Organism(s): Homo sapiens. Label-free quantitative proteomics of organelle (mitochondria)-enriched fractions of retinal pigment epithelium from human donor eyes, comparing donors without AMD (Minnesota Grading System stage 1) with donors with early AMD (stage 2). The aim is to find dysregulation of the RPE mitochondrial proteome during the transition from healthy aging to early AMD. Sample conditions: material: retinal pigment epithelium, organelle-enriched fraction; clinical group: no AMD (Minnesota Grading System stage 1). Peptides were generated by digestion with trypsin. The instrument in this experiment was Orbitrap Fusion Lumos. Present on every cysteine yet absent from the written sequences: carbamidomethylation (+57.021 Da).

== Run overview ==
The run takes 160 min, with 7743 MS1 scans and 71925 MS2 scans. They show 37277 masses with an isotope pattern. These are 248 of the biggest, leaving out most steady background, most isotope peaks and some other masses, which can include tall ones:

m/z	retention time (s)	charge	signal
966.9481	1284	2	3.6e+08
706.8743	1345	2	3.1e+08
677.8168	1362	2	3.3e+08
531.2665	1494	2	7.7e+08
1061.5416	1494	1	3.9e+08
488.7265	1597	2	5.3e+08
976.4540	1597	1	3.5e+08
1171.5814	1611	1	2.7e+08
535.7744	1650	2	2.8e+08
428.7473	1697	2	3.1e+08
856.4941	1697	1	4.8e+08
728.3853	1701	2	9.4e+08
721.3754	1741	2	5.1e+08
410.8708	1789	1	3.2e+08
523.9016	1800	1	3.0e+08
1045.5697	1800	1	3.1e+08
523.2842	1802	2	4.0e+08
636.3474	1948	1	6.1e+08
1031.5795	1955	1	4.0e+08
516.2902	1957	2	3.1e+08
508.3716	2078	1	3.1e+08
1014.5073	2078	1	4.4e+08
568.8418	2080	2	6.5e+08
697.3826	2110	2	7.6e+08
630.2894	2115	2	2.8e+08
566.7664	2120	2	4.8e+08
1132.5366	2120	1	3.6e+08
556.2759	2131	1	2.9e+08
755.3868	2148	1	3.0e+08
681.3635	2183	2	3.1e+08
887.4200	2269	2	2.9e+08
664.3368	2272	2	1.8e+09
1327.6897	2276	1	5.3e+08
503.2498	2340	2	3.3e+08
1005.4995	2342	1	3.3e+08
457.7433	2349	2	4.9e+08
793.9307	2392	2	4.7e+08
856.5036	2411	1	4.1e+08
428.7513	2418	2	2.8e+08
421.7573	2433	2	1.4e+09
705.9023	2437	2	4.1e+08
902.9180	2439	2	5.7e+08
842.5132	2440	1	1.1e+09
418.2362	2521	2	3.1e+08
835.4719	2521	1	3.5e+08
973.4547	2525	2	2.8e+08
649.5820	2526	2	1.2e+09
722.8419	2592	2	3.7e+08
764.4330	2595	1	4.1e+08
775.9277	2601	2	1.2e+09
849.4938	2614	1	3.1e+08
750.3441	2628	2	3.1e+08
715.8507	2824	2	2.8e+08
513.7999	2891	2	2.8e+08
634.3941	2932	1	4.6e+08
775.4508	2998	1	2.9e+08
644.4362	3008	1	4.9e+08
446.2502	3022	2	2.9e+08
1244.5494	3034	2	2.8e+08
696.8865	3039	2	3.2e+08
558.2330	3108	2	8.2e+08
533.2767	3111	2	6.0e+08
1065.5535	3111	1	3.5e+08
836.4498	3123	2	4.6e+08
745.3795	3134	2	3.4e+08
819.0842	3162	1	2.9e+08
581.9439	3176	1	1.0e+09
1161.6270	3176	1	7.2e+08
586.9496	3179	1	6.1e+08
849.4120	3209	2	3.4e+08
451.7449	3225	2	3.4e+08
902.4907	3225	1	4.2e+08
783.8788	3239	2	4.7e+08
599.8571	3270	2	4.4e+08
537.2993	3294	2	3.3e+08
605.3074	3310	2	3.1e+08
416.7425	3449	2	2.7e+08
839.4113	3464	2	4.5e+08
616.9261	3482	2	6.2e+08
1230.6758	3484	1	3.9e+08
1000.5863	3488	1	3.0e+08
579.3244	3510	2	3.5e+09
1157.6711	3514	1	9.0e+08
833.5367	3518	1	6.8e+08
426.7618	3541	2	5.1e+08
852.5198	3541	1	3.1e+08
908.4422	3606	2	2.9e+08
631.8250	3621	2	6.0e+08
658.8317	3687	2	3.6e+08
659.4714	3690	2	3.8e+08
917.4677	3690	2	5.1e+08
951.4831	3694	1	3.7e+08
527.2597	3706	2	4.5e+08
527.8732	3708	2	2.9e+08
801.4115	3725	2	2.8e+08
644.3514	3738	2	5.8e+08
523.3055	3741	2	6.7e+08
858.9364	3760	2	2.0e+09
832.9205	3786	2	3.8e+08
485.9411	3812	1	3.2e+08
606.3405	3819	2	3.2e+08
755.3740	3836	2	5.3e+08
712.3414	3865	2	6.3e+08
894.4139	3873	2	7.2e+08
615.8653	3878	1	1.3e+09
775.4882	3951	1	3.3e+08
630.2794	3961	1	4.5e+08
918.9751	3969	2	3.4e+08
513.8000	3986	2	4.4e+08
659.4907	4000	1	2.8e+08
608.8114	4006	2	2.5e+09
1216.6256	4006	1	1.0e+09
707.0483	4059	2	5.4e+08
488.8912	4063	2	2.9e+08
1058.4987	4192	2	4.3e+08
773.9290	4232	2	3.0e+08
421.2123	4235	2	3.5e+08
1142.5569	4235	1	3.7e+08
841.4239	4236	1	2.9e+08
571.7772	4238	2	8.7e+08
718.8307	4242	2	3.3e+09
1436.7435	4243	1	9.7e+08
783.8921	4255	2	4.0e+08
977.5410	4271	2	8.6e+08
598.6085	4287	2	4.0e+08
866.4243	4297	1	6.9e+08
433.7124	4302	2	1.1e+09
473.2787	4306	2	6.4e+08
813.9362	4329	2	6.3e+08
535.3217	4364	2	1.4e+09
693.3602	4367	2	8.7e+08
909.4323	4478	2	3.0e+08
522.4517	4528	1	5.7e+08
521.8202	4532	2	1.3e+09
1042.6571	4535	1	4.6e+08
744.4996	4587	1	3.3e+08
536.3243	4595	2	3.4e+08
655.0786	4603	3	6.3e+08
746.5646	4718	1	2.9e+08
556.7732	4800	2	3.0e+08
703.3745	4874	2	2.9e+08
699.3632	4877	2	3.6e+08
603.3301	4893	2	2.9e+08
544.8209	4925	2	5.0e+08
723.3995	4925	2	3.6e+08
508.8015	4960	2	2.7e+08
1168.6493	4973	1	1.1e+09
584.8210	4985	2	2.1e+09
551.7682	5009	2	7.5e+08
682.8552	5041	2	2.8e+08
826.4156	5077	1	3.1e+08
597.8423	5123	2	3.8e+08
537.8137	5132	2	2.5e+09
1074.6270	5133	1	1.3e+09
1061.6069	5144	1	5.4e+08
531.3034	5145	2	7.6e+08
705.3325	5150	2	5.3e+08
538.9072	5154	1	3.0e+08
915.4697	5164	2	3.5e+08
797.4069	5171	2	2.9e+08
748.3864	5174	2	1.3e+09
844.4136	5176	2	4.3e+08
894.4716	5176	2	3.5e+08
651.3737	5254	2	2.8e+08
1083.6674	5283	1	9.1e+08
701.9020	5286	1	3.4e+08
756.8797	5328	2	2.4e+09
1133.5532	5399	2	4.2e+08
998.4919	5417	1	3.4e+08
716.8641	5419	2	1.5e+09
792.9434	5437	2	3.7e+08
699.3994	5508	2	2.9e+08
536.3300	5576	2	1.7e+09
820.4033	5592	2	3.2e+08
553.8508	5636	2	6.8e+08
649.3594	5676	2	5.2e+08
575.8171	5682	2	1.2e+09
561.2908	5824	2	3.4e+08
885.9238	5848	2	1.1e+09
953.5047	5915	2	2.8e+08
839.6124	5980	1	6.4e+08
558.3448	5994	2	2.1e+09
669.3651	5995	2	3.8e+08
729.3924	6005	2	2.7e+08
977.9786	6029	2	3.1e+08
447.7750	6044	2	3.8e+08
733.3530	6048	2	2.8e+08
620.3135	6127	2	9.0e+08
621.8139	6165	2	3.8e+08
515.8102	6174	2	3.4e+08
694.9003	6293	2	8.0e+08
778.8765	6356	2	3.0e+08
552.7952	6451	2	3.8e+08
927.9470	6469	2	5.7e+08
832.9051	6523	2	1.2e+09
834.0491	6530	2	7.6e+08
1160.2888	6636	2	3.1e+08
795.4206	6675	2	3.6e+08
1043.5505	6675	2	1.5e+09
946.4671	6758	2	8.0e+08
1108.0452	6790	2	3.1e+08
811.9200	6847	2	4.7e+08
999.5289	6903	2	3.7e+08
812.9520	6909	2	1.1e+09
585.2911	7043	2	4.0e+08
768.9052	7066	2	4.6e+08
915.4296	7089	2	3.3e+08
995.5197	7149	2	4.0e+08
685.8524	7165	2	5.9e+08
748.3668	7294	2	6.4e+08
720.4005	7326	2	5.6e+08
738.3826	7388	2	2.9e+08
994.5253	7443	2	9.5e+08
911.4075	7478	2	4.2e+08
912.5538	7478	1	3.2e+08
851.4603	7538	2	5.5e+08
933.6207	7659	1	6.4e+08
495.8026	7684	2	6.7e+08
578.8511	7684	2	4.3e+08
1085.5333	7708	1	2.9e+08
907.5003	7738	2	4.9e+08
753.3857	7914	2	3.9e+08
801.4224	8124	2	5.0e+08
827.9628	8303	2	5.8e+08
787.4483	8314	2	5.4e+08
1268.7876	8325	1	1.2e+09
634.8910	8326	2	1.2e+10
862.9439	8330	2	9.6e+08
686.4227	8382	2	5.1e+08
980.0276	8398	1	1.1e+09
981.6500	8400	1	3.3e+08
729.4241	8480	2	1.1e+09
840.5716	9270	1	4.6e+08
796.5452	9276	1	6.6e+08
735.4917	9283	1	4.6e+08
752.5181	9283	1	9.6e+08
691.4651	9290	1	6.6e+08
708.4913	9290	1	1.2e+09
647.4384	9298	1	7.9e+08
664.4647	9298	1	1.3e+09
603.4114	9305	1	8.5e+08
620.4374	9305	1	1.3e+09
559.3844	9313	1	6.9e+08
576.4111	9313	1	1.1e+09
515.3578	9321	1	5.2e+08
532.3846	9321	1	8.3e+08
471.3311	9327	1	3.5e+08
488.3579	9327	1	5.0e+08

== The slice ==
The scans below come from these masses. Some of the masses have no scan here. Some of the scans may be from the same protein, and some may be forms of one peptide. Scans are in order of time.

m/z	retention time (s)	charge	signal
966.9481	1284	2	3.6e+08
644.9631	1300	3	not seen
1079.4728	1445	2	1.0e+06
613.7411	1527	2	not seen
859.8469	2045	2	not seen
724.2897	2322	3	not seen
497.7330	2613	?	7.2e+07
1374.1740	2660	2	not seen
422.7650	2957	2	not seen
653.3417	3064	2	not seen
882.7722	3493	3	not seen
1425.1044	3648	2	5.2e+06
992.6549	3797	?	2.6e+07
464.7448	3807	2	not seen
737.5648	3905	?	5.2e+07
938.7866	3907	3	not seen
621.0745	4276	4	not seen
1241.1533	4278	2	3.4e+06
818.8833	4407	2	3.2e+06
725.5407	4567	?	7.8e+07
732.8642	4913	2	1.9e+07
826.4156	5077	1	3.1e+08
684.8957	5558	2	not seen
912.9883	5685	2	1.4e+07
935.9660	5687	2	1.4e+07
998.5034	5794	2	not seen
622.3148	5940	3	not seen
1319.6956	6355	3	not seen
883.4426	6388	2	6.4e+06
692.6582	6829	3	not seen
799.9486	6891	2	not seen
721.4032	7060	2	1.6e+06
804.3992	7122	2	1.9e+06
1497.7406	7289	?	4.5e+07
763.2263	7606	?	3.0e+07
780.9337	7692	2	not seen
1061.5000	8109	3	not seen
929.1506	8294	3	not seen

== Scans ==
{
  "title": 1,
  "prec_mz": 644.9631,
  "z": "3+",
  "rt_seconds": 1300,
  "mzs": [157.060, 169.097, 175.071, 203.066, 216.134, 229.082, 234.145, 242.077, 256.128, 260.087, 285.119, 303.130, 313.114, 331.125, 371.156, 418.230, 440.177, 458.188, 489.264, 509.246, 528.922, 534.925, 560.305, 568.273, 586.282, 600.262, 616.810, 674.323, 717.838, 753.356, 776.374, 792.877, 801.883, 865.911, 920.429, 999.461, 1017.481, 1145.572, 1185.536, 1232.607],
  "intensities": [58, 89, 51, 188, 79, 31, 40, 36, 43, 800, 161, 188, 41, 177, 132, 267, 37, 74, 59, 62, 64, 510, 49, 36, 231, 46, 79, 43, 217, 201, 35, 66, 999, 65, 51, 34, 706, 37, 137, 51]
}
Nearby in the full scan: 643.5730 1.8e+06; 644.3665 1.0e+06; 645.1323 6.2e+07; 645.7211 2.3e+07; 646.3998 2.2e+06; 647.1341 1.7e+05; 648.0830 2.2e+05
Peak assignments:
234.145 → y2
418.230 → y4
489.264 → y5
560.305 → y6
776.374 → y8
920.429 → y10
1017.481 → y11
509.246 → y11++
1145.572 → y12
1232.607 → y13
616.810 → y13++
674.323 → y14++
717.838 → y15++
753.356 → y16++
801.883 → y17++
865.911 → y19++
203.066 → b2
260.087 → b3
331.125 → b4
216.134 → y2-H2O
792.877 → y17-H2O++
242.077 → b3-H2O
313.114 → b4-H2O
175.071 → a2
303.130 → a4
169.097 → int AP
256.128 → int PAS
371.156 → int PASD
458.188 → int PASDS
586.282 → int PASDSK
Interpretation: SDGAPASDSKPGSSEAAPSSK
Match probability: 99%

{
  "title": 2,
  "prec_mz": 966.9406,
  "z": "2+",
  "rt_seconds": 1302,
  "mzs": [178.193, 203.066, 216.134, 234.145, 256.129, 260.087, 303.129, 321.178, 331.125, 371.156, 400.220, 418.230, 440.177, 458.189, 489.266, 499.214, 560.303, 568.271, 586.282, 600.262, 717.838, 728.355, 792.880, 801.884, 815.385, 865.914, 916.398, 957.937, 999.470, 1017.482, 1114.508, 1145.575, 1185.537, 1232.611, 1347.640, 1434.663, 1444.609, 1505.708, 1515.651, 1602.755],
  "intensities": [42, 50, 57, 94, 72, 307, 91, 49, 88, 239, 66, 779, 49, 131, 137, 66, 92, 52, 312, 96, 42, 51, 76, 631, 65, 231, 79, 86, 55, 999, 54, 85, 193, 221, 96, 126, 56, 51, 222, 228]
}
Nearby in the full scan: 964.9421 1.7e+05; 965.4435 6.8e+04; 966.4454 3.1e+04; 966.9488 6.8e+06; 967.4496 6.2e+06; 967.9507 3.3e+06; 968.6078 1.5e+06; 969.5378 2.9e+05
The same neutral mass as scan 1, in a different charge state and at about the same time. Shared peaks include scan 1's y5, y6, y11, y12, y13, y15++, y17++ and y19++.
Peak assignments:
234.145 → y2
321.178 → y3
418.230 → y4
489.266 → y5
560.303 → y6
1017.482 → y11
1145.575 → y12
1232.611 → y13
1347.640 → y14
1434.663 → y15
717.838 → y15++
1505.708 → y16
1602.755 → y17
801.884 → y17++
865.914 → y19++
203.066 → b2
260.087 → b3
331.125 → b4
499.214 → b6
916.398 → b10
1444.609 → b16
1515.651 → b17
216.134 → y2-H2O
400.220 → y4-H2O
999.470 → y11-H2O
792.880 → y17-H2O++
303.129 → a4
957.937 → precursor-H2O++
256.129 → int PAS
371.156 → int PASD
458.189 → int PASDS
586.282 → int PASDSK
Interpretation: SDGAPASDSKPGSSEAAPSSK
Match probability: 99%

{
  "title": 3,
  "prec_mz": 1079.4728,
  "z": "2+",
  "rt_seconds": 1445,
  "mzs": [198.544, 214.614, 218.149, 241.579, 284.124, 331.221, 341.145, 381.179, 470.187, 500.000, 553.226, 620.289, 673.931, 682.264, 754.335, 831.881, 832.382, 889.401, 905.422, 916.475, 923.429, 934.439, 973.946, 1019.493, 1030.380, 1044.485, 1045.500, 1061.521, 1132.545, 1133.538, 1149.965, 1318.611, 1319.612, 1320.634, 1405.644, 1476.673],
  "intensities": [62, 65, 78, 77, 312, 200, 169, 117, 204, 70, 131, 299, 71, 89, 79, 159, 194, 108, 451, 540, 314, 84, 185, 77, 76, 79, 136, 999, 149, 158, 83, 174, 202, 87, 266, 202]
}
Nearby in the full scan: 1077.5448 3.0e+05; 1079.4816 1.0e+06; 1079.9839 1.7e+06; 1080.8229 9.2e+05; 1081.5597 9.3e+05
Peak assignments:
218.149 → y2
620.289 → y6
916.475 → y9
1045.500 → y10
1132.545 → y11
1318.611 → y13
1405.644 → y14
1476.673 → y15
831.881 → y17++
889.401 → y18++
381.179 → b4
553.226 → b6
682.264 → b7
284.124 → int PAD
341.145 → int PADG
470.187 → int PADGE
832.382 → y17++ isotope
1319.612 → y13 isotope
Interpretation: [Gln->pyro-Glu]-QTPADGEASGESEPAKGSEEAK
Match probability: 99%

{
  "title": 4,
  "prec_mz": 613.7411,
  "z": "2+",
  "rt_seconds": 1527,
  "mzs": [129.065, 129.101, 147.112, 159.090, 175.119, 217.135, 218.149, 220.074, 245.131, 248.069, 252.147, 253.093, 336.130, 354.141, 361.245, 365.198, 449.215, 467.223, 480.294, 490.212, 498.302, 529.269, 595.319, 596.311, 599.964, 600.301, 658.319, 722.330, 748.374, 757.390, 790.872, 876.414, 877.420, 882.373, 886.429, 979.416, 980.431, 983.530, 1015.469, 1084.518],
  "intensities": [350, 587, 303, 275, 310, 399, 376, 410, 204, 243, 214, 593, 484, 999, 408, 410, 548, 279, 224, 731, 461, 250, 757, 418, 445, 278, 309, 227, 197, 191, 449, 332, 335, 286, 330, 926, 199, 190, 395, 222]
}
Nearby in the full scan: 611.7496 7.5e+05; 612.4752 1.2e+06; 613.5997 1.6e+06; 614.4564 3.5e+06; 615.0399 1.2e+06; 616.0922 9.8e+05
Peak assignments:
147.112 → y1
218.149 → y2
722.330 → y6
979.416 → y8
490.212 → y8++
248.069 → b2
129.101 → y1-H2O
220.074 → a2
Interpretation: CSPCCACLAK
Match probability: 99%

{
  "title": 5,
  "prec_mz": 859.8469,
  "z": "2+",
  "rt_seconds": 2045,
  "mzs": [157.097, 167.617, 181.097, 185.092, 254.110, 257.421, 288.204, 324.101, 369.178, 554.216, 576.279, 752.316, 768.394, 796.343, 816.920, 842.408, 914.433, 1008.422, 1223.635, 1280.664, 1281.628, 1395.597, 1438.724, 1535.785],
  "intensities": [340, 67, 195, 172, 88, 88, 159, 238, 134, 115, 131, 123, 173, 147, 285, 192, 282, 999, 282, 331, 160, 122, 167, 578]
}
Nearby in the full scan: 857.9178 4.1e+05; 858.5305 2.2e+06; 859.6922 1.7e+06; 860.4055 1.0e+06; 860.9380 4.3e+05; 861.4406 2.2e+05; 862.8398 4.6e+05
Peak assignments:
554.216 → y4
796.343 → y6
1008.422 → y8
1395.597 → y12
324.101 → b2
Interpretation: YCNSSVPDLEHCHT
Match probability: 90%

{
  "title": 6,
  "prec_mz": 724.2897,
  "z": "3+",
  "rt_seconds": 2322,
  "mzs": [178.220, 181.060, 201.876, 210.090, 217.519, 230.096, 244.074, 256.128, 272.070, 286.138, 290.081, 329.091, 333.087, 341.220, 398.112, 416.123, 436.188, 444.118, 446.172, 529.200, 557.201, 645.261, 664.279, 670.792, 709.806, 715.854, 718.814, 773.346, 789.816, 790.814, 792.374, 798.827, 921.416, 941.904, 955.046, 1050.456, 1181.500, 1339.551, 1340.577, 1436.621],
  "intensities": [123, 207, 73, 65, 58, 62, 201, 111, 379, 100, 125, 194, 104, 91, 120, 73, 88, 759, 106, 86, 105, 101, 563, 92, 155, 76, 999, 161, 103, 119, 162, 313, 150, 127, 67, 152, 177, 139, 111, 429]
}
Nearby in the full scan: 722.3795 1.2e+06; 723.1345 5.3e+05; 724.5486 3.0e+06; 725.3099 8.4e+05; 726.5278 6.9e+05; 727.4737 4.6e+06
Peak assignments:
436.188 → y3
664.279 → y5
792.374 → y6
921.416 → y7
1050.456 → y8
1181.500 → y9
1436.621 → y12
718.814 → y12++
798.827 → y13++
290.081 → b2
709.806 → y12-H2O++
789.816 → y13-H2O++
272.070 → b2-H2O
329.091 → b3-H2O
444.118 → b4-H2O
557.201 → b5-H2O
256.128 → int PGT
286.138 → int GDL
333.087 → int CGD
446.172 → int CGDL
Interpretation: ECGDLCPGTMEEKPMCEK
Match probability: 99%

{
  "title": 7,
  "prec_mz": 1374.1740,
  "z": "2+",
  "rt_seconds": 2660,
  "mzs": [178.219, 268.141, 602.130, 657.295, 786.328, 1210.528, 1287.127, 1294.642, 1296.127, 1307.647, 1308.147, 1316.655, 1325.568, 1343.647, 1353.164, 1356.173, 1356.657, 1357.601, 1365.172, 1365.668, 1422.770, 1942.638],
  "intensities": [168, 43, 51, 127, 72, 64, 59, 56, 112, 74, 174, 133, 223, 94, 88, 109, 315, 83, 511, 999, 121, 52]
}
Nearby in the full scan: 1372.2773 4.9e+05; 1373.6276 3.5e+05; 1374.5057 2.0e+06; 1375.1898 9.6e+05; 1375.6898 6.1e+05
Peak assignments:
1422.770 → y14
1316.655 → y28++
657.295 → b7
786.328 → b8
1210.528 → b14
1325.568 → b15
1287.127 → b28++
1307.647 → y28-H2O++
1308.147 → y28-NH3++
1365.172 → precursor-H2O++
1365.668 → precursor-NH3++
Interpretation: DGGGVRDEGPAAAGDGLGRPLGPTPSQSR
Match probability: 60%

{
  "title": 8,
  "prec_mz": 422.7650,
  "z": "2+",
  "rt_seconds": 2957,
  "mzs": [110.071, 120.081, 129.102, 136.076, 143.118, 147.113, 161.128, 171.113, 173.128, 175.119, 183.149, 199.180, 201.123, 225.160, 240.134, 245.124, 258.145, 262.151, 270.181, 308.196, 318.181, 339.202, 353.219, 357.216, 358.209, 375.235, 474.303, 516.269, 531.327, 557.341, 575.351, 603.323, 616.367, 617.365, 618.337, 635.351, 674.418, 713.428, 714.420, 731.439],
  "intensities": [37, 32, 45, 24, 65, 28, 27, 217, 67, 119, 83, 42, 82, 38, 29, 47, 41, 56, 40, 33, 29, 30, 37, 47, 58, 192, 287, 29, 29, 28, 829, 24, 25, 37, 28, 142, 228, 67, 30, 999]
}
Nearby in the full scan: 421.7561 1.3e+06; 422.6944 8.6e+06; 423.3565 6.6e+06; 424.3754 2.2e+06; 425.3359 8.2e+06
Peak assignments:
175.119 → y1
262.151 → y2
375.235 → y3
474.303 → y4
575.351 → y5
674.418 → y6
731.439 → y7
171.113 → b2
270.181 → b3
245.124 → y2-NH3
358.209 → y3-NH3
557.341 → y5-H2O
713.428 → y7-H2O
714.420 → y7-NH3
357.216 → y7-H2O++
353.219 → b4-H2O
143.118 → a2
173.128 → int VT-CO
201.123 → int VT
240.134 → int GVT-H2O
258.145 → int GVT
Interpretation: IGVTVLSR
Match probability: 85%
Also possible: LGVTVLSR, 15%

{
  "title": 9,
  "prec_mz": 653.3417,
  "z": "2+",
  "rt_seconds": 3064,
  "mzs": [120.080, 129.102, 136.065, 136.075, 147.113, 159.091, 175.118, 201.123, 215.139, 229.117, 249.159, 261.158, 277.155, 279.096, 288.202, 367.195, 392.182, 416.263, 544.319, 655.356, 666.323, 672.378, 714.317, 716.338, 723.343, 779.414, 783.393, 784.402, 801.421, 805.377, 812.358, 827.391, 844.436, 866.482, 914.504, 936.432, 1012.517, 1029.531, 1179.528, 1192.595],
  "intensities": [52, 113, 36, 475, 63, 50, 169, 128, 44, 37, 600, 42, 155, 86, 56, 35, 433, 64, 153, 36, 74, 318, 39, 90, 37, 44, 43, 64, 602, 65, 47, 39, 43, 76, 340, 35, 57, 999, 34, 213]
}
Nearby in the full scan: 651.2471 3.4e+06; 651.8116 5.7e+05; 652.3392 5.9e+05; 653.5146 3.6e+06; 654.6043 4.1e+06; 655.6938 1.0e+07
Peak assignments:
175.118 → y1
288.202 → y2
416.263 → y3
544.319 → y4
672.378 → y5
801.421 → y6
914.504 → y7
1029.531 → y8
1192.595 → y9
277.155 → b2
392.182 → b3
655.356 → y5-NH3
249.159 → a2
201.123 → int DI-CO
229.117 → int DI
279.096 → int YD
136.075 → imm Y
Interpretation: LYDIEQQQIR
Match probability: 99%

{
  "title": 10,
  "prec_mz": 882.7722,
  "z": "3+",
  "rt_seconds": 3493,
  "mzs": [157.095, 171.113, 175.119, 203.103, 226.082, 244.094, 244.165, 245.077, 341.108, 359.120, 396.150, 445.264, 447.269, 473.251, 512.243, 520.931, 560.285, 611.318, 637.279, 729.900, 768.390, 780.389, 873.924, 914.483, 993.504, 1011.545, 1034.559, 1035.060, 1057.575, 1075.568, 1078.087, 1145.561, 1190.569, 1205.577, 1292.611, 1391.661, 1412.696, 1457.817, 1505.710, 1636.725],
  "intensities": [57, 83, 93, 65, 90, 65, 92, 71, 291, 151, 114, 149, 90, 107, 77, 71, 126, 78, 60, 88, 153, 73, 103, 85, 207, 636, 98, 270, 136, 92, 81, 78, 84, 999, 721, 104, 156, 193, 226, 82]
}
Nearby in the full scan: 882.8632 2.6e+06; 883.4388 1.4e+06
Peak assignments:
175.119 → y1
780.389 → y6
993.504 → y8
1205.577 → y10
1292.611 → y11
1391.661 → y12
1505.710 → y13
Interpretation: IMQIHSRKM[Oxidation]NVSPDVNYEELAR
Match probability: 50%
Also possible: IM[Oxidation]QIHSRKMNVSPDVNYEELAR, 35%

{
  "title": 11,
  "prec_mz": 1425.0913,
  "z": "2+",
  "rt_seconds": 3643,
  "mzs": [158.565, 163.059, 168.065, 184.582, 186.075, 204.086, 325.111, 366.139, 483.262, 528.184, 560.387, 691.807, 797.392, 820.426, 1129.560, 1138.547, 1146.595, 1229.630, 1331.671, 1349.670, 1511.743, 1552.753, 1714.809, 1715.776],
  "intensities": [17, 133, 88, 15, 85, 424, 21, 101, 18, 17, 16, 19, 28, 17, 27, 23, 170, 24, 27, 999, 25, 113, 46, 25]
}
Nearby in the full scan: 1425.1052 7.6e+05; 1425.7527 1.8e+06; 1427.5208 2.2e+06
Peak assignments: no ion series assigned
Interpretation: unassigned

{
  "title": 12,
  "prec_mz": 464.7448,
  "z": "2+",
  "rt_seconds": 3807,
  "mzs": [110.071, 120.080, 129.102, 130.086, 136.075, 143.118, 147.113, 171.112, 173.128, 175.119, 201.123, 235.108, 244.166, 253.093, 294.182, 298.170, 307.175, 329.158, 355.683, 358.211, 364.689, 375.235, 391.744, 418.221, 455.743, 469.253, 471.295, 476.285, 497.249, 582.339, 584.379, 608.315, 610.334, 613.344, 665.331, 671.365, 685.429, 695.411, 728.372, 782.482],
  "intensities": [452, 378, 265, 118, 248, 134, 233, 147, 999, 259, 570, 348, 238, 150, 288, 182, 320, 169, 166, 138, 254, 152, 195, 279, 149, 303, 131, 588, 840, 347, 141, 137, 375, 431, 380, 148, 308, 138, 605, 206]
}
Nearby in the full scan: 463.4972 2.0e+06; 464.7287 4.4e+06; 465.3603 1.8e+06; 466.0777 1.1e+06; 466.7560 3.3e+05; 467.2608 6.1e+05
Peak assignments:
175.119 → y1
375.235 → y3
476.285 → y4
613.344 → y5
307.175 → y5++
728.372 → y6
364.689 → y6++
201.123 → b2
358.211 → y3-NH3
298.170 → y5-H2O++
355.683 → y6-H2O++
173.128 → a2
455.743 → precursor-H2O++
253.093 → int DH
110.071 → imm H
Interpretation: SLDHTSIR
Match probability: 99%

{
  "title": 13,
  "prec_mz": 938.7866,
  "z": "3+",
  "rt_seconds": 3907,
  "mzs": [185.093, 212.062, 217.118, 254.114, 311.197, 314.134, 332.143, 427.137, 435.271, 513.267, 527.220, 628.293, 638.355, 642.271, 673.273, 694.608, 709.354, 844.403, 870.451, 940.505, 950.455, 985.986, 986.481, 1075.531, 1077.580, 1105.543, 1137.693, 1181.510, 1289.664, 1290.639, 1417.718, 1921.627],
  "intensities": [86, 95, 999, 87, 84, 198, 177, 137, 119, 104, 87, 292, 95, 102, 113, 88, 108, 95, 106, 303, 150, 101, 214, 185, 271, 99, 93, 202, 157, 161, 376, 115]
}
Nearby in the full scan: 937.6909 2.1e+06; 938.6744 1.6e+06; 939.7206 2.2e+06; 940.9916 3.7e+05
Peak assignments:
217.118 → y2
332.143 → y3
844.403 → y8
435.271 → b4
1077.580 → b9
1289.664 → b11
1417.718 → b12
709.354 → b12++
870.451 → b15++
950.455 → b16++
985.986 → b17++
314.134 → y3-H2O
185.093 → int PS
513.267 → int PSSLQ
628.293 → int PSSLQD
986.481 → b17++ isotope
Interpretation: ALLHQTLYHPDQPPQCAPSSLQDPT
Match probability: 90%

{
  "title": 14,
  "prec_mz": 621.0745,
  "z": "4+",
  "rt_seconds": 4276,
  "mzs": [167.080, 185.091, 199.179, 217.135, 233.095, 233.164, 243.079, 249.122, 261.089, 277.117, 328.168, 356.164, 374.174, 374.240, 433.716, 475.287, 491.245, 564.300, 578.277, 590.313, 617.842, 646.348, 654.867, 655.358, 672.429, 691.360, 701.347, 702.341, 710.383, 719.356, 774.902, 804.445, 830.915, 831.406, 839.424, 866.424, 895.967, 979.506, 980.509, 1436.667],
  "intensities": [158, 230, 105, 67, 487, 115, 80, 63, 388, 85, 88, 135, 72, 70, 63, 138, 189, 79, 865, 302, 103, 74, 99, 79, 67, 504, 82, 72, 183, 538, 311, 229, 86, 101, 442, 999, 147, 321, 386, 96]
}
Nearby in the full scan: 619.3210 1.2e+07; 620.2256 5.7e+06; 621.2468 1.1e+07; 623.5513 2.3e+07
Peak assignments:
491.245 → y4
578.277 → y5
691.360 → y6
804.445 → y7
617.842 → b11++
646.348 → b12++
710.383 → b13++
774.902 → b14++
839.424 → b15++
895.967 → b16++
830.915 → b15-NH3++
Interpretation: LKEGLDISHLQGQEELLSSQEK
Match probability: 90%

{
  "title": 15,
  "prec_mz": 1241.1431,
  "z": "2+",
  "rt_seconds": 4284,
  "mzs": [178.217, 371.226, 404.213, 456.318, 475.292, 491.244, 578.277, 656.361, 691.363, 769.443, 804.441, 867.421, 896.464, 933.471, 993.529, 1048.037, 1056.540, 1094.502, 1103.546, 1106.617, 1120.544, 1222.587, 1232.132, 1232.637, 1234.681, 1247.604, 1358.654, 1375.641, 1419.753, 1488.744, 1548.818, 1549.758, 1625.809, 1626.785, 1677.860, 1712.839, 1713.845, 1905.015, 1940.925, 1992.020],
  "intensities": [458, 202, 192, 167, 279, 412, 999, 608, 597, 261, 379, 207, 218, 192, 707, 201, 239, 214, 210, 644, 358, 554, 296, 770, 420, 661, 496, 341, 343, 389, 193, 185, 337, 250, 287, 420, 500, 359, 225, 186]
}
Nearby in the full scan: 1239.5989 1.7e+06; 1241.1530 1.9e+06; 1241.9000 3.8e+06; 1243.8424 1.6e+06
The same neutral mass as scan 14, in a different charge state and at about the same time. Shared peaks include that scan's y4, y5, y6 and y7.
Peak assignments:
404.213 → y3
491.244 → y4
578.277 → y5
691.363 → y6
804.441 → y7
933.471 → y8
1247.604 → y11
1488.744 → y13
1625.809 → y14
1712.839 → y15
1940.925 → y17
1120.544 → y20++
371.226 → b3
656.361 → b6
769.443 → b7
993.529 → b9
1106.617 → b10
1234.681 → b11
1419.753 → b13
1548.818 → b14
1677.860 → b15
1358.654 → y12-NH3
1232.132 → precursor-H2O++
1232.637 → precursor-NH3++
1713.845 → y15 isotope
Interpretation: LKEGLDISHLQGQEELLSSQEK
Match probability: 99%

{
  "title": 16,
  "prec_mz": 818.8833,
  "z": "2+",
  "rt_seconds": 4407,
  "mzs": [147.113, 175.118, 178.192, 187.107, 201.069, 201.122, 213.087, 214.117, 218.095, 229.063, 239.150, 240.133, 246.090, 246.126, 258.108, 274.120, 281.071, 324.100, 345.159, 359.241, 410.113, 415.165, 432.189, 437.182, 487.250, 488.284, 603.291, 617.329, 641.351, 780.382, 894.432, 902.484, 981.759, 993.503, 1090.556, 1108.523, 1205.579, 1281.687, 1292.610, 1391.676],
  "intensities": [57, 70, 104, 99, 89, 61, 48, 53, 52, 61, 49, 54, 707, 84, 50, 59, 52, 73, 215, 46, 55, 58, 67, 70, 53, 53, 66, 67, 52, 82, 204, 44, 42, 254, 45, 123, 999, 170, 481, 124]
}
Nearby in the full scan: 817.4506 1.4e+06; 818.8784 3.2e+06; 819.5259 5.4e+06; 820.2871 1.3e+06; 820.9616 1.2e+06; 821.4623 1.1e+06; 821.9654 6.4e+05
Peak assignments:
175.118 → y1
359.241 → y3
488.284 → y4
617.329 → y5
780.382 → y6
894.432 → y7
993.503 → y8
1108.523 → y9
1205.579 → y10
603.291 → y10++
1292.610 → y11
1391.676 → y12
246.090 → b2
345.159 → b3
432.189 → b4
229.063 → b2-NH3
415.165 → b4-NH3
218.095 → a2
187.107 → int VS
213.087 → int PD
214.117 → int NV
Interpretation: MNVSPDVNYEELAR
Match probability: 99%

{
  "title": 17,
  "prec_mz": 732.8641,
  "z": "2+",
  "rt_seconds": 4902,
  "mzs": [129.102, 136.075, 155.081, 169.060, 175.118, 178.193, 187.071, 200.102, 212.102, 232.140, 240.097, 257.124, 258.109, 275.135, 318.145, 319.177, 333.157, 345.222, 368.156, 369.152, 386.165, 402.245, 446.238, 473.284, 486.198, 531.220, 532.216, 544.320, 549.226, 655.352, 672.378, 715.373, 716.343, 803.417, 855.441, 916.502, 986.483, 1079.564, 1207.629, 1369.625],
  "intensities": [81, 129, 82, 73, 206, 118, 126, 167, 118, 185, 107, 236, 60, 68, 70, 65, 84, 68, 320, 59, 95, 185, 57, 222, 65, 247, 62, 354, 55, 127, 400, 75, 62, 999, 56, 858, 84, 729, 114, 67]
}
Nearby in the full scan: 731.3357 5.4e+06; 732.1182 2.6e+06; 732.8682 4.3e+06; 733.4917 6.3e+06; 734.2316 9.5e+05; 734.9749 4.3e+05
Peak assignments:
175.118 → y1
232.140 → y2
345.222 → y3
402.245 → y4
473.284 → y5
544.320 → y6
672.378 → y7
803.417 → y8
916.502 → y9
1079.564 → y10
1207.629 → y11
187.071 → b2
258.109 → b3
386.165 → b4
549.226 → b5
655.352 → y7-NH3
169.060 → b2-H2O
240.097 → b3-H2O
368.156 → b4-H2O
531.220 → b5-H2O
200.102 → int AQ
257.124 → int GAQ
136.075 → imm Y
Interpretation: EGAQYLMQAAGLGR
Match probability: 99%

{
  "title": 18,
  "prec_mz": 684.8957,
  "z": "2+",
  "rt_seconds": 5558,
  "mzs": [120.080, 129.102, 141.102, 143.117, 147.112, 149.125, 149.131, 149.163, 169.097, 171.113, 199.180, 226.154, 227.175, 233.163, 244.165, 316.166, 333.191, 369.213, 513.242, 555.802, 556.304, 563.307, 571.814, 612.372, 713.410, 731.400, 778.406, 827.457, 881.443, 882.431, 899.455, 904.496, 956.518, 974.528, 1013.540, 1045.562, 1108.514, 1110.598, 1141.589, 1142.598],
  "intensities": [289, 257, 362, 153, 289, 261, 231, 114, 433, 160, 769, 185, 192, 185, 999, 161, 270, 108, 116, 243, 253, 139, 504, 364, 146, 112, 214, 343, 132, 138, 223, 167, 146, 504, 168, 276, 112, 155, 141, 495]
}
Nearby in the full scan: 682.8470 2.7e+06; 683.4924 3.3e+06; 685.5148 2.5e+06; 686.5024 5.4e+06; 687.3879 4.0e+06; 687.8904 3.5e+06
Peak assignments:
147.112 → y1
244.165 → y2
612.372 → y6
713.410 → y7
827.457 → y8
974.528 → y9
1045.562 → y10
1142.598 → y11
571.814 → y11++
227.175 → b2
129.102 → y1-H2O
226.154 → y2-H2O
956.518 → y9-H2O
563.307 → y11-NH3++
199.180 → a2
141.102 → int PA-CO
143.117 → int GI-CO
169.097 → int PA
171.113 → int GI
316.166 → int PAF
369.213 → int PTGI
120.080 → imm F
Interpretation: LLPAFNTPTGIPK
Match probability: 99%

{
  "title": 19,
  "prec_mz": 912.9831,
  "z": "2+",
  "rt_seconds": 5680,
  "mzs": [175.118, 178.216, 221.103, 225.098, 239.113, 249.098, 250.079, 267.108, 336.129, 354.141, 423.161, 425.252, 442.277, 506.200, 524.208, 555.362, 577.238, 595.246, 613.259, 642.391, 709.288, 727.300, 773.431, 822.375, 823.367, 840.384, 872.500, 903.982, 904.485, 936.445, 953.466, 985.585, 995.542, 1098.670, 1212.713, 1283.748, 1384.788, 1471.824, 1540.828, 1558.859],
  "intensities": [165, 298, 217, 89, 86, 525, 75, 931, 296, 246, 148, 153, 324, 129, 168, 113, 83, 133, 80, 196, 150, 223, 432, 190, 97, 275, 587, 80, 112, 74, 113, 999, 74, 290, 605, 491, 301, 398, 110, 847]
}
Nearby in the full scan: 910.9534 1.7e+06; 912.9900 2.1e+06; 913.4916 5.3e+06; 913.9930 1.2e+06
Peak assignments:
175.118 → y1
442.277 → y4
555.362 → y5
642.391 → y6
773.431 → y7
872.500 → y8
985.585 → y9
1098.670 → y10
1212.713 → y11
1283.748 → y12
1384.788 → y13
1471.824 → y14
1558.859 → y15
267.108 → b2
354.141 → b3
613.259 → b6
727.300 → b7
840.384 → b8
953.466 → b9
425.252 → y4-NH3
249.098 → b2-H2O
336.129 → b3-H2O
423.161 → b4-H2O
524.208 → b5-H2O
595.246 → b6-H2O
709.288 → b7-H2O
822.375 → b8-H2O
936.445 → b9-NH3
239.113 → a2
903.982 → precursor-H2O++
225.098 → int HS
904.485 → precursor-H2O++ isotope
Interpretation: EHSSTANIIVMSLPVAR
Match probability: 99%

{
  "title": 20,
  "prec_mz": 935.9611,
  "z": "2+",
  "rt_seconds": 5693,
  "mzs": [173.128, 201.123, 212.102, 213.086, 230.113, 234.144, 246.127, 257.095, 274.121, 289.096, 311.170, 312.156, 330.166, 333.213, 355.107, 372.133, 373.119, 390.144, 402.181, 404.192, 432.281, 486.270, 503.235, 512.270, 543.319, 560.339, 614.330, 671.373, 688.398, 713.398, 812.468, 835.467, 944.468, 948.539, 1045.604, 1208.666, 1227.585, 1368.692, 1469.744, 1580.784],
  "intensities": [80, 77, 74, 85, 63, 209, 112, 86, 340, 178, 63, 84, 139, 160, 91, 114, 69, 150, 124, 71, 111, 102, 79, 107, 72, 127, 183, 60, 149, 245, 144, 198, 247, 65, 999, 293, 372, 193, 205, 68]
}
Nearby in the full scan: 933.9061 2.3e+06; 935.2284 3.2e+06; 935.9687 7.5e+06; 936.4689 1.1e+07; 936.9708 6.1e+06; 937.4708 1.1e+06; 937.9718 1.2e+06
Peak assignments:
234.144 → y2
333.213 → y3
432.281 → y4
560.339 → y5
688.398 → y6
835.467 → y7
1045.604 → y9
1208.666 → y10
1368.692 → y11
1469.744 → y12
274.121 → b2
402.181 → b3
671.373 → y6-NH3
1580.784 → y13-NH3
246.127 → a2
212.102 → int QT-H2O
230.113 → int QT
289.096 → int CQ
372.133 → int CQT-H2O
390.144 → int CQT
404.192 → int FQQ
486.270 → int PLFQ
614.330 → int PLFQQ
713.398 → int PLFQQV
Interpretation: LCQTCYPLFQQVVSK
Match probability: 99%

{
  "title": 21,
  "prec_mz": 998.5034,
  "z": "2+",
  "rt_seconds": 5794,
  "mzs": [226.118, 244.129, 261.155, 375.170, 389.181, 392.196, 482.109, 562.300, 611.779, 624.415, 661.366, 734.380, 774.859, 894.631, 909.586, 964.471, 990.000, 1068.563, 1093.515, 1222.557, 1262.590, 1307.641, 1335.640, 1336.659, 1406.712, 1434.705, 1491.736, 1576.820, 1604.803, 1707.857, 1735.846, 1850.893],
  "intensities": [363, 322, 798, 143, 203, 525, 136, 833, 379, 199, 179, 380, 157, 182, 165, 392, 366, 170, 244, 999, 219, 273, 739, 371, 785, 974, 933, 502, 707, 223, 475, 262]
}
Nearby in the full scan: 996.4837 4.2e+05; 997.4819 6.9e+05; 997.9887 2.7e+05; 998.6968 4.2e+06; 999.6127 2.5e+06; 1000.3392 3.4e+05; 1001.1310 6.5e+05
Peak assignments:
261.155 → y2
392.196 → y3
562.300 → y5
661.366 → y6
734.380 → b6
964.471 → b8
1093.515 → b9
1222.557 → b10
611.779 → b10++
1335.640 → b11
1434.705 → b12
1491.736 → b13
1604.803 → b14
1735.846 → b15
244.129 → y2-NH3
375.170 → y3-NH3
1307.641 → a11
1406.712 → a12
1576.820 → a14
1707.857 → a15
990.000 → precursor-NH3++
Interpretation: FRSETITEEELVGLMNK
Match probability: 99%

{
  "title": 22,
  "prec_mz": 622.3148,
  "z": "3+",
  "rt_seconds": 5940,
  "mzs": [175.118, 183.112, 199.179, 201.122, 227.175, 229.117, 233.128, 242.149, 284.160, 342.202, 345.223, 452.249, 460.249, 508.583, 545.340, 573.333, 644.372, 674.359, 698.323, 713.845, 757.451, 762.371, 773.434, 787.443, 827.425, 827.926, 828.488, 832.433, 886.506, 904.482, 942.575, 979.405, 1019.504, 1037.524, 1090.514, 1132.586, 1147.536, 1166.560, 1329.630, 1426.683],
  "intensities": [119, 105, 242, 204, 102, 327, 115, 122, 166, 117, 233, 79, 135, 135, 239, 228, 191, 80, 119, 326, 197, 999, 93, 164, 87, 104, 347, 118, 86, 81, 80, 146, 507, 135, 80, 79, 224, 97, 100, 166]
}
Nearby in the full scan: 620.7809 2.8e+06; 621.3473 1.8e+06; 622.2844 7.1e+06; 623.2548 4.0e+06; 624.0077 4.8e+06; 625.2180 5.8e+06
Peak assignments:
545.340 → y4
1037.524 → y8
1166.560 → y9
1329.630 → y10
1426.683 → y11
713.845 → y11++
762.371 → y12++
508.583 → y12+++
229.117 → b2
342.202 → b3
201.122 → a2
Interpretation: LDLPPYETFEDLREK
Match probability: 99%

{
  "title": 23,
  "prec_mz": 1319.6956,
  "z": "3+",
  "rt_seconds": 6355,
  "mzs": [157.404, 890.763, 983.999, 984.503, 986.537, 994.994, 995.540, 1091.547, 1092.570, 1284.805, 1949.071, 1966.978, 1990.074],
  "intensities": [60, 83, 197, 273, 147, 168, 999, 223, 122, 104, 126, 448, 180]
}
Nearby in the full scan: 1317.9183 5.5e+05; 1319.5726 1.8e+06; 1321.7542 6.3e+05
Peak assignments:
1966.978 → y18
983.999 → y18++
1990.074 → b18
995.540 → b18++
986.537 → b18-H2O++
984.503 → y18++ isotope
Interpretation: LVQDAYLSRPGRALAHQLGLAEDEDVLFTVFAQGQK as its M+1 isotope
Match probability: 45%

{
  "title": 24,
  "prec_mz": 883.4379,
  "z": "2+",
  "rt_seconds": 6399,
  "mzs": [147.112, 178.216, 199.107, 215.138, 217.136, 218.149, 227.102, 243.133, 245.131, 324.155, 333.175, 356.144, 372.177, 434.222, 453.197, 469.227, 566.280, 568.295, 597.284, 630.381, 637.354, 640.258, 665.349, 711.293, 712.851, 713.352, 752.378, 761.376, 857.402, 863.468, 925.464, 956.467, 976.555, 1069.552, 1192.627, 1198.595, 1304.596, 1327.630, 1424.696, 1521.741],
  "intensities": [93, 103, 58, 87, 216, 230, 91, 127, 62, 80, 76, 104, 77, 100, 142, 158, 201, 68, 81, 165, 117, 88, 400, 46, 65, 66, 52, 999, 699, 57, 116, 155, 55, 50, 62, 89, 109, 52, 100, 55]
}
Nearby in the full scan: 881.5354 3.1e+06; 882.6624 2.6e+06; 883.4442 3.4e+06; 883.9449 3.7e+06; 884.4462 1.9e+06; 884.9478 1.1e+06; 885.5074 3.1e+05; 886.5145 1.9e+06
Peak assignments:
147.112 → y1
218.149 → y2
333.175 → y3
434.222 → y4
597.284 → y5
857.402 → y7
956.467 → y8
1069.552 → y9
1198.595 → y10
1327.630 → y11
1424.696 → y12
712.851 → y12++
1521.741 → y13
761.376 → y13++
245.131 → b2
217.136 → a2
199.107 → int PE-CO
215.138 → int EL-CO
227.102 → int PE
243.133 → int EL
324.155 → int PPE
356.144 → int PEE
372.177 → int EEL
453.197 → int PPEE
469.227 → int PEEL
566.280 → int PPEEL
568.295 → int PEELV
640.258 → int PYYTD
665.349 → int PPEELV
711.293 → int PYYTDA
713.352 → y12++ isotope
Interpretation: MLPPEELVPYYTDAK
Match probability: 99%

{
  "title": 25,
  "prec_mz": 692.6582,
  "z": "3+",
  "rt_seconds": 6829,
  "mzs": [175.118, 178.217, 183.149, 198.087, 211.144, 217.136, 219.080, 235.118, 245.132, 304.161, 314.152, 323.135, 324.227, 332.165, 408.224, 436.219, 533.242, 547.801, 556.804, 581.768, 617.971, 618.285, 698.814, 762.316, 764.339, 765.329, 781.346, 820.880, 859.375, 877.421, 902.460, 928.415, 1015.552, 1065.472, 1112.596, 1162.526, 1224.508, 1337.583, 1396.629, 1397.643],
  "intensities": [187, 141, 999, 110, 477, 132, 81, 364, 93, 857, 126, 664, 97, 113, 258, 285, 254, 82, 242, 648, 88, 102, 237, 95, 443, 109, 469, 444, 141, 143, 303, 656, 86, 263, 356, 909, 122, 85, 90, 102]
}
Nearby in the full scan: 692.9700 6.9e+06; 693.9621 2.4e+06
Peak assignments:
175.118 → y1
304.161 → y2
618.285 → y5
781.346 → y6
928.415 → y7
1065.472 → y8
533.242 → y8++
1162.526 → y9
581.768 → y9++
1396.629 → y11
698.814 → y11++
764.339 → y12++
820.880 → y13++
877.421 → y14++
323.135 → b4
436.219 → b5
198.087 → a3
408.224 → a5
183.149 → int PI-CO
211.144 → int PI
217.136 → int IM-CO
219.080 → int MS
235.118 → int PH
245.132 → int IM
314.152 → int IMS-H2O
324.227 → int PII
332.165 → int IMS
1397.643 → y11 isotope
Interpretation: N[Ammonia-loss]GAPIIMSFPHFYQADER
Match probability: 70%

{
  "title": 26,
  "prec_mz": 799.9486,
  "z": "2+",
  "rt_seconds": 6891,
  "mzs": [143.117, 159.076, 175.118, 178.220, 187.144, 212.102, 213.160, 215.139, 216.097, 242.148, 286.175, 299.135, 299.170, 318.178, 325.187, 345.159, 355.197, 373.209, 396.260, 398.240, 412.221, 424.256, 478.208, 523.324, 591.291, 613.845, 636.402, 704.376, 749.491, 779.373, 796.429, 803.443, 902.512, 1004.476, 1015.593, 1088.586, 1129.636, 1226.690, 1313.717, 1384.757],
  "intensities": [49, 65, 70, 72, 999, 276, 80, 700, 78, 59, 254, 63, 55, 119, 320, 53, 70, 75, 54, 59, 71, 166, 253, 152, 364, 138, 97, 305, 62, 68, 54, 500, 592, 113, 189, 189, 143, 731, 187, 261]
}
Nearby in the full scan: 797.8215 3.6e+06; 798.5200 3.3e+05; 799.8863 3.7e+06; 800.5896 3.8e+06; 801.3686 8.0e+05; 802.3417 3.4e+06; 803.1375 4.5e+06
Peak assignments:
318.178 → y3
478.208 → y4
591.291 → y5
704.376 → y6
803.443 → y7
902.512 → y8
1015.593 → y9
1129.636 → y10
1226.690 → y11
613.845 → y11++
1313.717 → y12
1384.757 → y13
215.139 → b2
286.175 → b3
373.209 → b4
355.197 → b4-H2O
187.144 → a2
159.076 → int AS
212.102 → int PN
213.160 → int IV
299.135 → int SPN
325.187 → int PNI
412.221 → int SPNI
424.256 → int PNIV
523.324 → int PNIVV
636.402 → int PNIVVI
Interpretation: TLASPNIVVILCGNK
Match probability: 99%

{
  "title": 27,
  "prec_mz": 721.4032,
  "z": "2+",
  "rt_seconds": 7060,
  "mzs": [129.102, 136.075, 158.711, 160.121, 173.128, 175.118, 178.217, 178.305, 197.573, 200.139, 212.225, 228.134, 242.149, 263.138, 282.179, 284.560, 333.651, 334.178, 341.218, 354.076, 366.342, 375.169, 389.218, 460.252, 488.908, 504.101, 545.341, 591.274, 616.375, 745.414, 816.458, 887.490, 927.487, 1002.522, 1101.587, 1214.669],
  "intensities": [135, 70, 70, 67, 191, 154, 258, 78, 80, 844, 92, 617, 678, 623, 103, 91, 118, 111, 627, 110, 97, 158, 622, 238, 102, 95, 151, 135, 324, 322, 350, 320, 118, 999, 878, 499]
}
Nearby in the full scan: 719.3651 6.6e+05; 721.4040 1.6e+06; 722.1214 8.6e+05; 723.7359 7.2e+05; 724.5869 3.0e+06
Peak assignments:
175.118 → y1
545.341 → y5
616.375 → y6
745.414 → y7
816.458 → y8
887.490 → y9
1002.522 → y10
1101.587 → y11
1214.669 → y12
228.134 → b2
341.218 → b3
200.139 → a2
242.149 → int AGL
Interpretation: NLLVDAAEAGLLSR
Match probability: 99%

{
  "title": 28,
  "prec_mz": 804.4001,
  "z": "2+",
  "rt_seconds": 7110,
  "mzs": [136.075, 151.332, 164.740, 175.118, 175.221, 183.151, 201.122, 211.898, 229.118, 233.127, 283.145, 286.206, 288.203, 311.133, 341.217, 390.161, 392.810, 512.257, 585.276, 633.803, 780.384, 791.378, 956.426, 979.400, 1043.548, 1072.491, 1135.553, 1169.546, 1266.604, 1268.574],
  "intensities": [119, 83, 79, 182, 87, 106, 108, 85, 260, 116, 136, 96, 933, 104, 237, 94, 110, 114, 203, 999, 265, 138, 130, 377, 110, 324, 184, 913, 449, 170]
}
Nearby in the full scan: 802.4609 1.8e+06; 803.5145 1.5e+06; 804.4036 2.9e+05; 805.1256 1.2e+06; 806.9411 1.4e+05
Against scan 22, this peptide measures about 257.14 Da lighter. The peaks in common include scan 22's b2. Shifted by that mass, divided by the ion's charge: scan 22's y4 to 288.203 (y2 here), y8 to 780.384 (y6 here), y10 to 1072.491 (y8 here), y11 to 1169.546 (y9 here), y11++ to 585.276 (y9++ here).
Peak assignments:
175.118 → y1
288.203 → y2
780.384 → y6
1072.491 → y8
1169.546 → y9
585.276 → y9++
1266.604 → y10
633.803 → y10++
229.118 → b2
201.122 → a2
136.075 → imm Y
Interpretation: LDLPPYETFEDLR
Match probability: 99%

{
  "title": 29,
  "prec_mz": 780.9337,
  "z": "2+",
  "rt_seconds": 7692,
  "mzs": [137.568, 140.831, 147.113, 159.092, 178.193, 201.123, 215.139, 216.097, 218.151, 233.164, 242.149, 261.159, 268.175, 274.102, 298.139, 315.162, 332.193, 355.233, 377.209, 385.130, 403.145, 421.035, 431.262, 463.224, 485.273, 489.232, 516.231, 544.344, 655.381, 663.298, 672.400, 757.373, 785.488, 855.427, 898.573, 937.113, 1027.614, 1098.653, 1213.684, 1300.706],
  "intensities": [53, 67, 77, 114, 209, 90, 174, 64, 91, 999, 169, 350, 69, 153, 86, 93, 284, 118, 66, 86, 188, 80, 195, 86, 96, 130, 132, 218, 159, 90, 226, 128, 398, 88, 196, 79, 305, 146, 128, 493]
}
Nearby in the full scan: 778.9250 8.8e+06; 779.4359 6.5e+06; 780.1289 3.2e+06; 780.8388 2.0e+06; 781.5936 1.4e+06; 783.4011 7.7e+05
Peak assignments:
147.113 → y1
218.151 → y2
332.193 → y3
431.262 → y4
544.344 → y5
672.400 → y6
785.488 → y7
898.573 → y8
1027.614 → y9
1098.653 → y10
1213.684 → y11
1300.706 → y12
261.159 → b2
663.298 → b6
201.123 → y2-NH3
655.381 → y6-NH3
233.164 → a2
242.149 → int IQ
274.102 → int SDA
355.233 → int IIQ
403.145 → int SDAE
Interpretation: FLSDAEIIQLVNAK
Match probability: 99%

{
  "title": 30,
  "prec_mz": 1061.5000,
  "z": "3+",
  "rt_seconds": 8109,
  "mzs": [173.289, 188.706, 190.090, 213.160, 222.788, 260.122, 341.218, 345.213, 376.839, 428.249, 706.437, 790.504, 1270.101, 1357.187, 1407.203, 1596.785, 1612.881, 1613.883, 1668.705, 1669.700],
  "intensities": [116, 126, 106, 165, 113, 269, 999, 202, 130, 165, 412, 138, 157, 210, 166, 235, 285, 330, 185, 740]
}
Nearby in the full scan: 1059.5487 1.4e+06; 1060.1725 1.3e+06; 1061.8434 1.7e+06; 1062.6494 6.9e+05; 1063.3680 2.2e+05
Peak assignments: no ion series assigned
Interpretation: unknown

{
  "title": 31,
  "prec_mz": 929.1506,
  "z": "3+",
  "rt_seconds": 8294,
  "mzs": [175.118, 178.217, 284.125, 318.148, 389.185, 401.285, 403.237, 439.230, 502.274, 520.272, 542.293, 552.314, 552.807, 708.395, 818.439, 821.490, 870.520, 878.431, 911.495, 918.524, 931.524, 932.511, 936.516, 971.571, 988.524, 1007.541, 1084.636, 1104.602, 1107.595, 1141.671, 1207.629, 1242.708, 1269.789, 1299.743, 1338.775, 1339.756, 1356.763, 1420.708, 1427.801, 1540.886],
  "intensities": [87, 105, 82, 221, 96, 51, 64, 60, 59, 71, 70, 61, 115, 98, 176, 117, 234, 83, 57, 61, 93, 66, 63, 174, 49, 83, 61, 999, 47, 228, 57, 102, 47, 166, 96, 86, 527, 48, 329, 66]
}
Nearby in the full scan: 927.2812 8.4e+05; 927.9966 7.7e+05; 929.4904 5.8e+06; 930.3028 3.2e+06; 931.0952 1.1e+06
Peak assignments:
175.118 → y1
439.230 → y3
552.314 → y4
708.395 → y6
821.490 → y7
936.516 → y8
1007.541 → y9
1104.602 → y10
552.807 → y10++
542.293 → b6
818.439 → b8
931.524 → b9
284.125 → int PAD
Interpretation: AADKGVYIIGSSGFDSIPADLGVIYTR
Match probability: 90%
Likely co-fragmented peptide: LGM[Oxidation]IAGGTGITPMLQLIR/2 at m/z 929.51, with b3 318.148, y3 401.285, y7 870.520, y8 971.571, y10 1141.671, y12 1299.743, y13 1356.763, y14 1427.801, y15 1540.886

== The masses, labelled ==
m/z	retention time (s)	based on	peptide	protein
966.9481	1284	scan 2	SDGAPASDSKPGSSEAAPSSK	BASP1
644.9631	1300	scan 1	SDGAPASDSKPGSSEAAPSSK	BASP1
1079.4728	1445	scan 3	[Gln->pyro-Glu]-QTPADGEASGESEPAKGSEEAK	SLC12A2
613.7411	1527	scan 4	CSPCCACLAK	SLC24A5
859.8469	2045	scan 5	YCNSSVPDLEHCHT	FLRT2
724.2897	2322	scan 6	ECGDLCPGTMEEKPMCEK	IGF1R
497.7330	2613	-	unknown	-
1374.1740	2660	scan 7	DGGGVRDEGPAAAGDGLGRPLGPTPSQSR (uncertain)	SLC12A2, if the peptide is right
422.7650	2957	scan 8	IGVTVLSR	CBR1 (or a close relative)
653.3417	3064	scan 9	LYDIEQQQIR	CRYL1
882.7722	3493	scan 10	IMQIHSRKM[Oxidation]NVSPDVNYEELAR (site uncertain)	PSMC3
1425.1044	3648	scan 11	unknown	-
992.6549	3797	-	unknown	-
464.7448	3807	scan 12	SLDHTSIR	CYC1
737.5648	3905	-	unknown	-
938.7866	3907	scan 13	ALLHQTLYHPDQPPQCAPSSLQDPT	ITFG2
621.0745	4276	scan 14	LKEGLDISHLQGQEELLSSQEK	SLC12A2
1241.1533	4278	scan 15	LKEGLDISHLQGQEELLSSQEK	SLC12A2
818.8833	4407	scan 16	MNVSPDVNYEELAR	PSMC3
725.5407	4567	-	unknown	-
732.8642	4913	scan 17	EGAQYLMQAAGLGR	SLC12A2
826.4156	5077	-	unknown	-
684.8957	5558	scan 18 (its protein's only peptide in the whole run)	LLPAFNTPTGIPK	MAN1C1 (rests on one peptide)
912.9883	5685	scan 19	EHSSTANIIVMSLPVAR	SLC12A2
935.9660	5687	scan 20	LCQTCYPLFQQVVSK	OSTM1
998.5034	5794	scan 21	FRSETITEEELVGLMNK	CBR1
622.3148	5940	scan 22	LDLPPYETFEDLREK	NEDD4L
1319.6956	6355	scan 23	LVQDAYLSRPGRALAHQLGLAEDEDVLFTVFAQGQK as its M+1 isotope (only a guess)	PLXNA1, if the peptide is right
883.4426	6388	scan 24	MLPPEELVPYYTDAK	MRPL15
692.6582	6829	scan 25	N[Ammonia-loss]GAPIIMSFPHFYQADER (uncertain)	SCARB2, if the peptide is right
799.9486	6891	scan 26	TLASPNIVVILCGNK	RAB4B
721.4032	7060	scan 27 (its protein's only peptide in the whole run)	NLLVDAAEAGLLSR	SYT11 (rests on one peptide)
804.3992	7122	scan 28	LDLPPYETFEDLR	NEDD4L
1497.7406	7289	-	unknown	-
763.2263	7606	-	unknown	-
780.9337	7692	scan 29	FLSDAEIIQLVNAK	HMGCR
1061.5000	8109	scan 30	unknown	-
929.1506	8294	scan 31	AADKGVYIIGSSGFDSIPADLGVIYTR	SCCPDH

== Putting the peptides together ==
- Scans 3, 14, 15, 17 and 19: 4 peptides of Solute carrier family 12 member 2 (SLC12A2, P55011). These scans cover residues 115-136, 865-878, 922-943 and 1158-1174 of its 1212 residues. Scan 7 may belong here too.
- Scans 8 and 21: 2 peptides of Carbonyl reductase [NADPH] 1 (CBR1, P16152). These scans cover residues 158-174 and 199-206 of its 277 residues. 1 of the peptides could also come from a close relative.
- Scans 10 and 16: 2 peptides of 26S proteasome regulatory subunit 6A (PSMC3, P17980). These scans cover residues 365-386 of its 439 residues.
- Scans 22 and 28: 2 peptides of E3 ubiquitin-protein ligase NEDD4-like (NEDD4L, Q96PU5). These scans cover residues 946-960 of its 975 residues.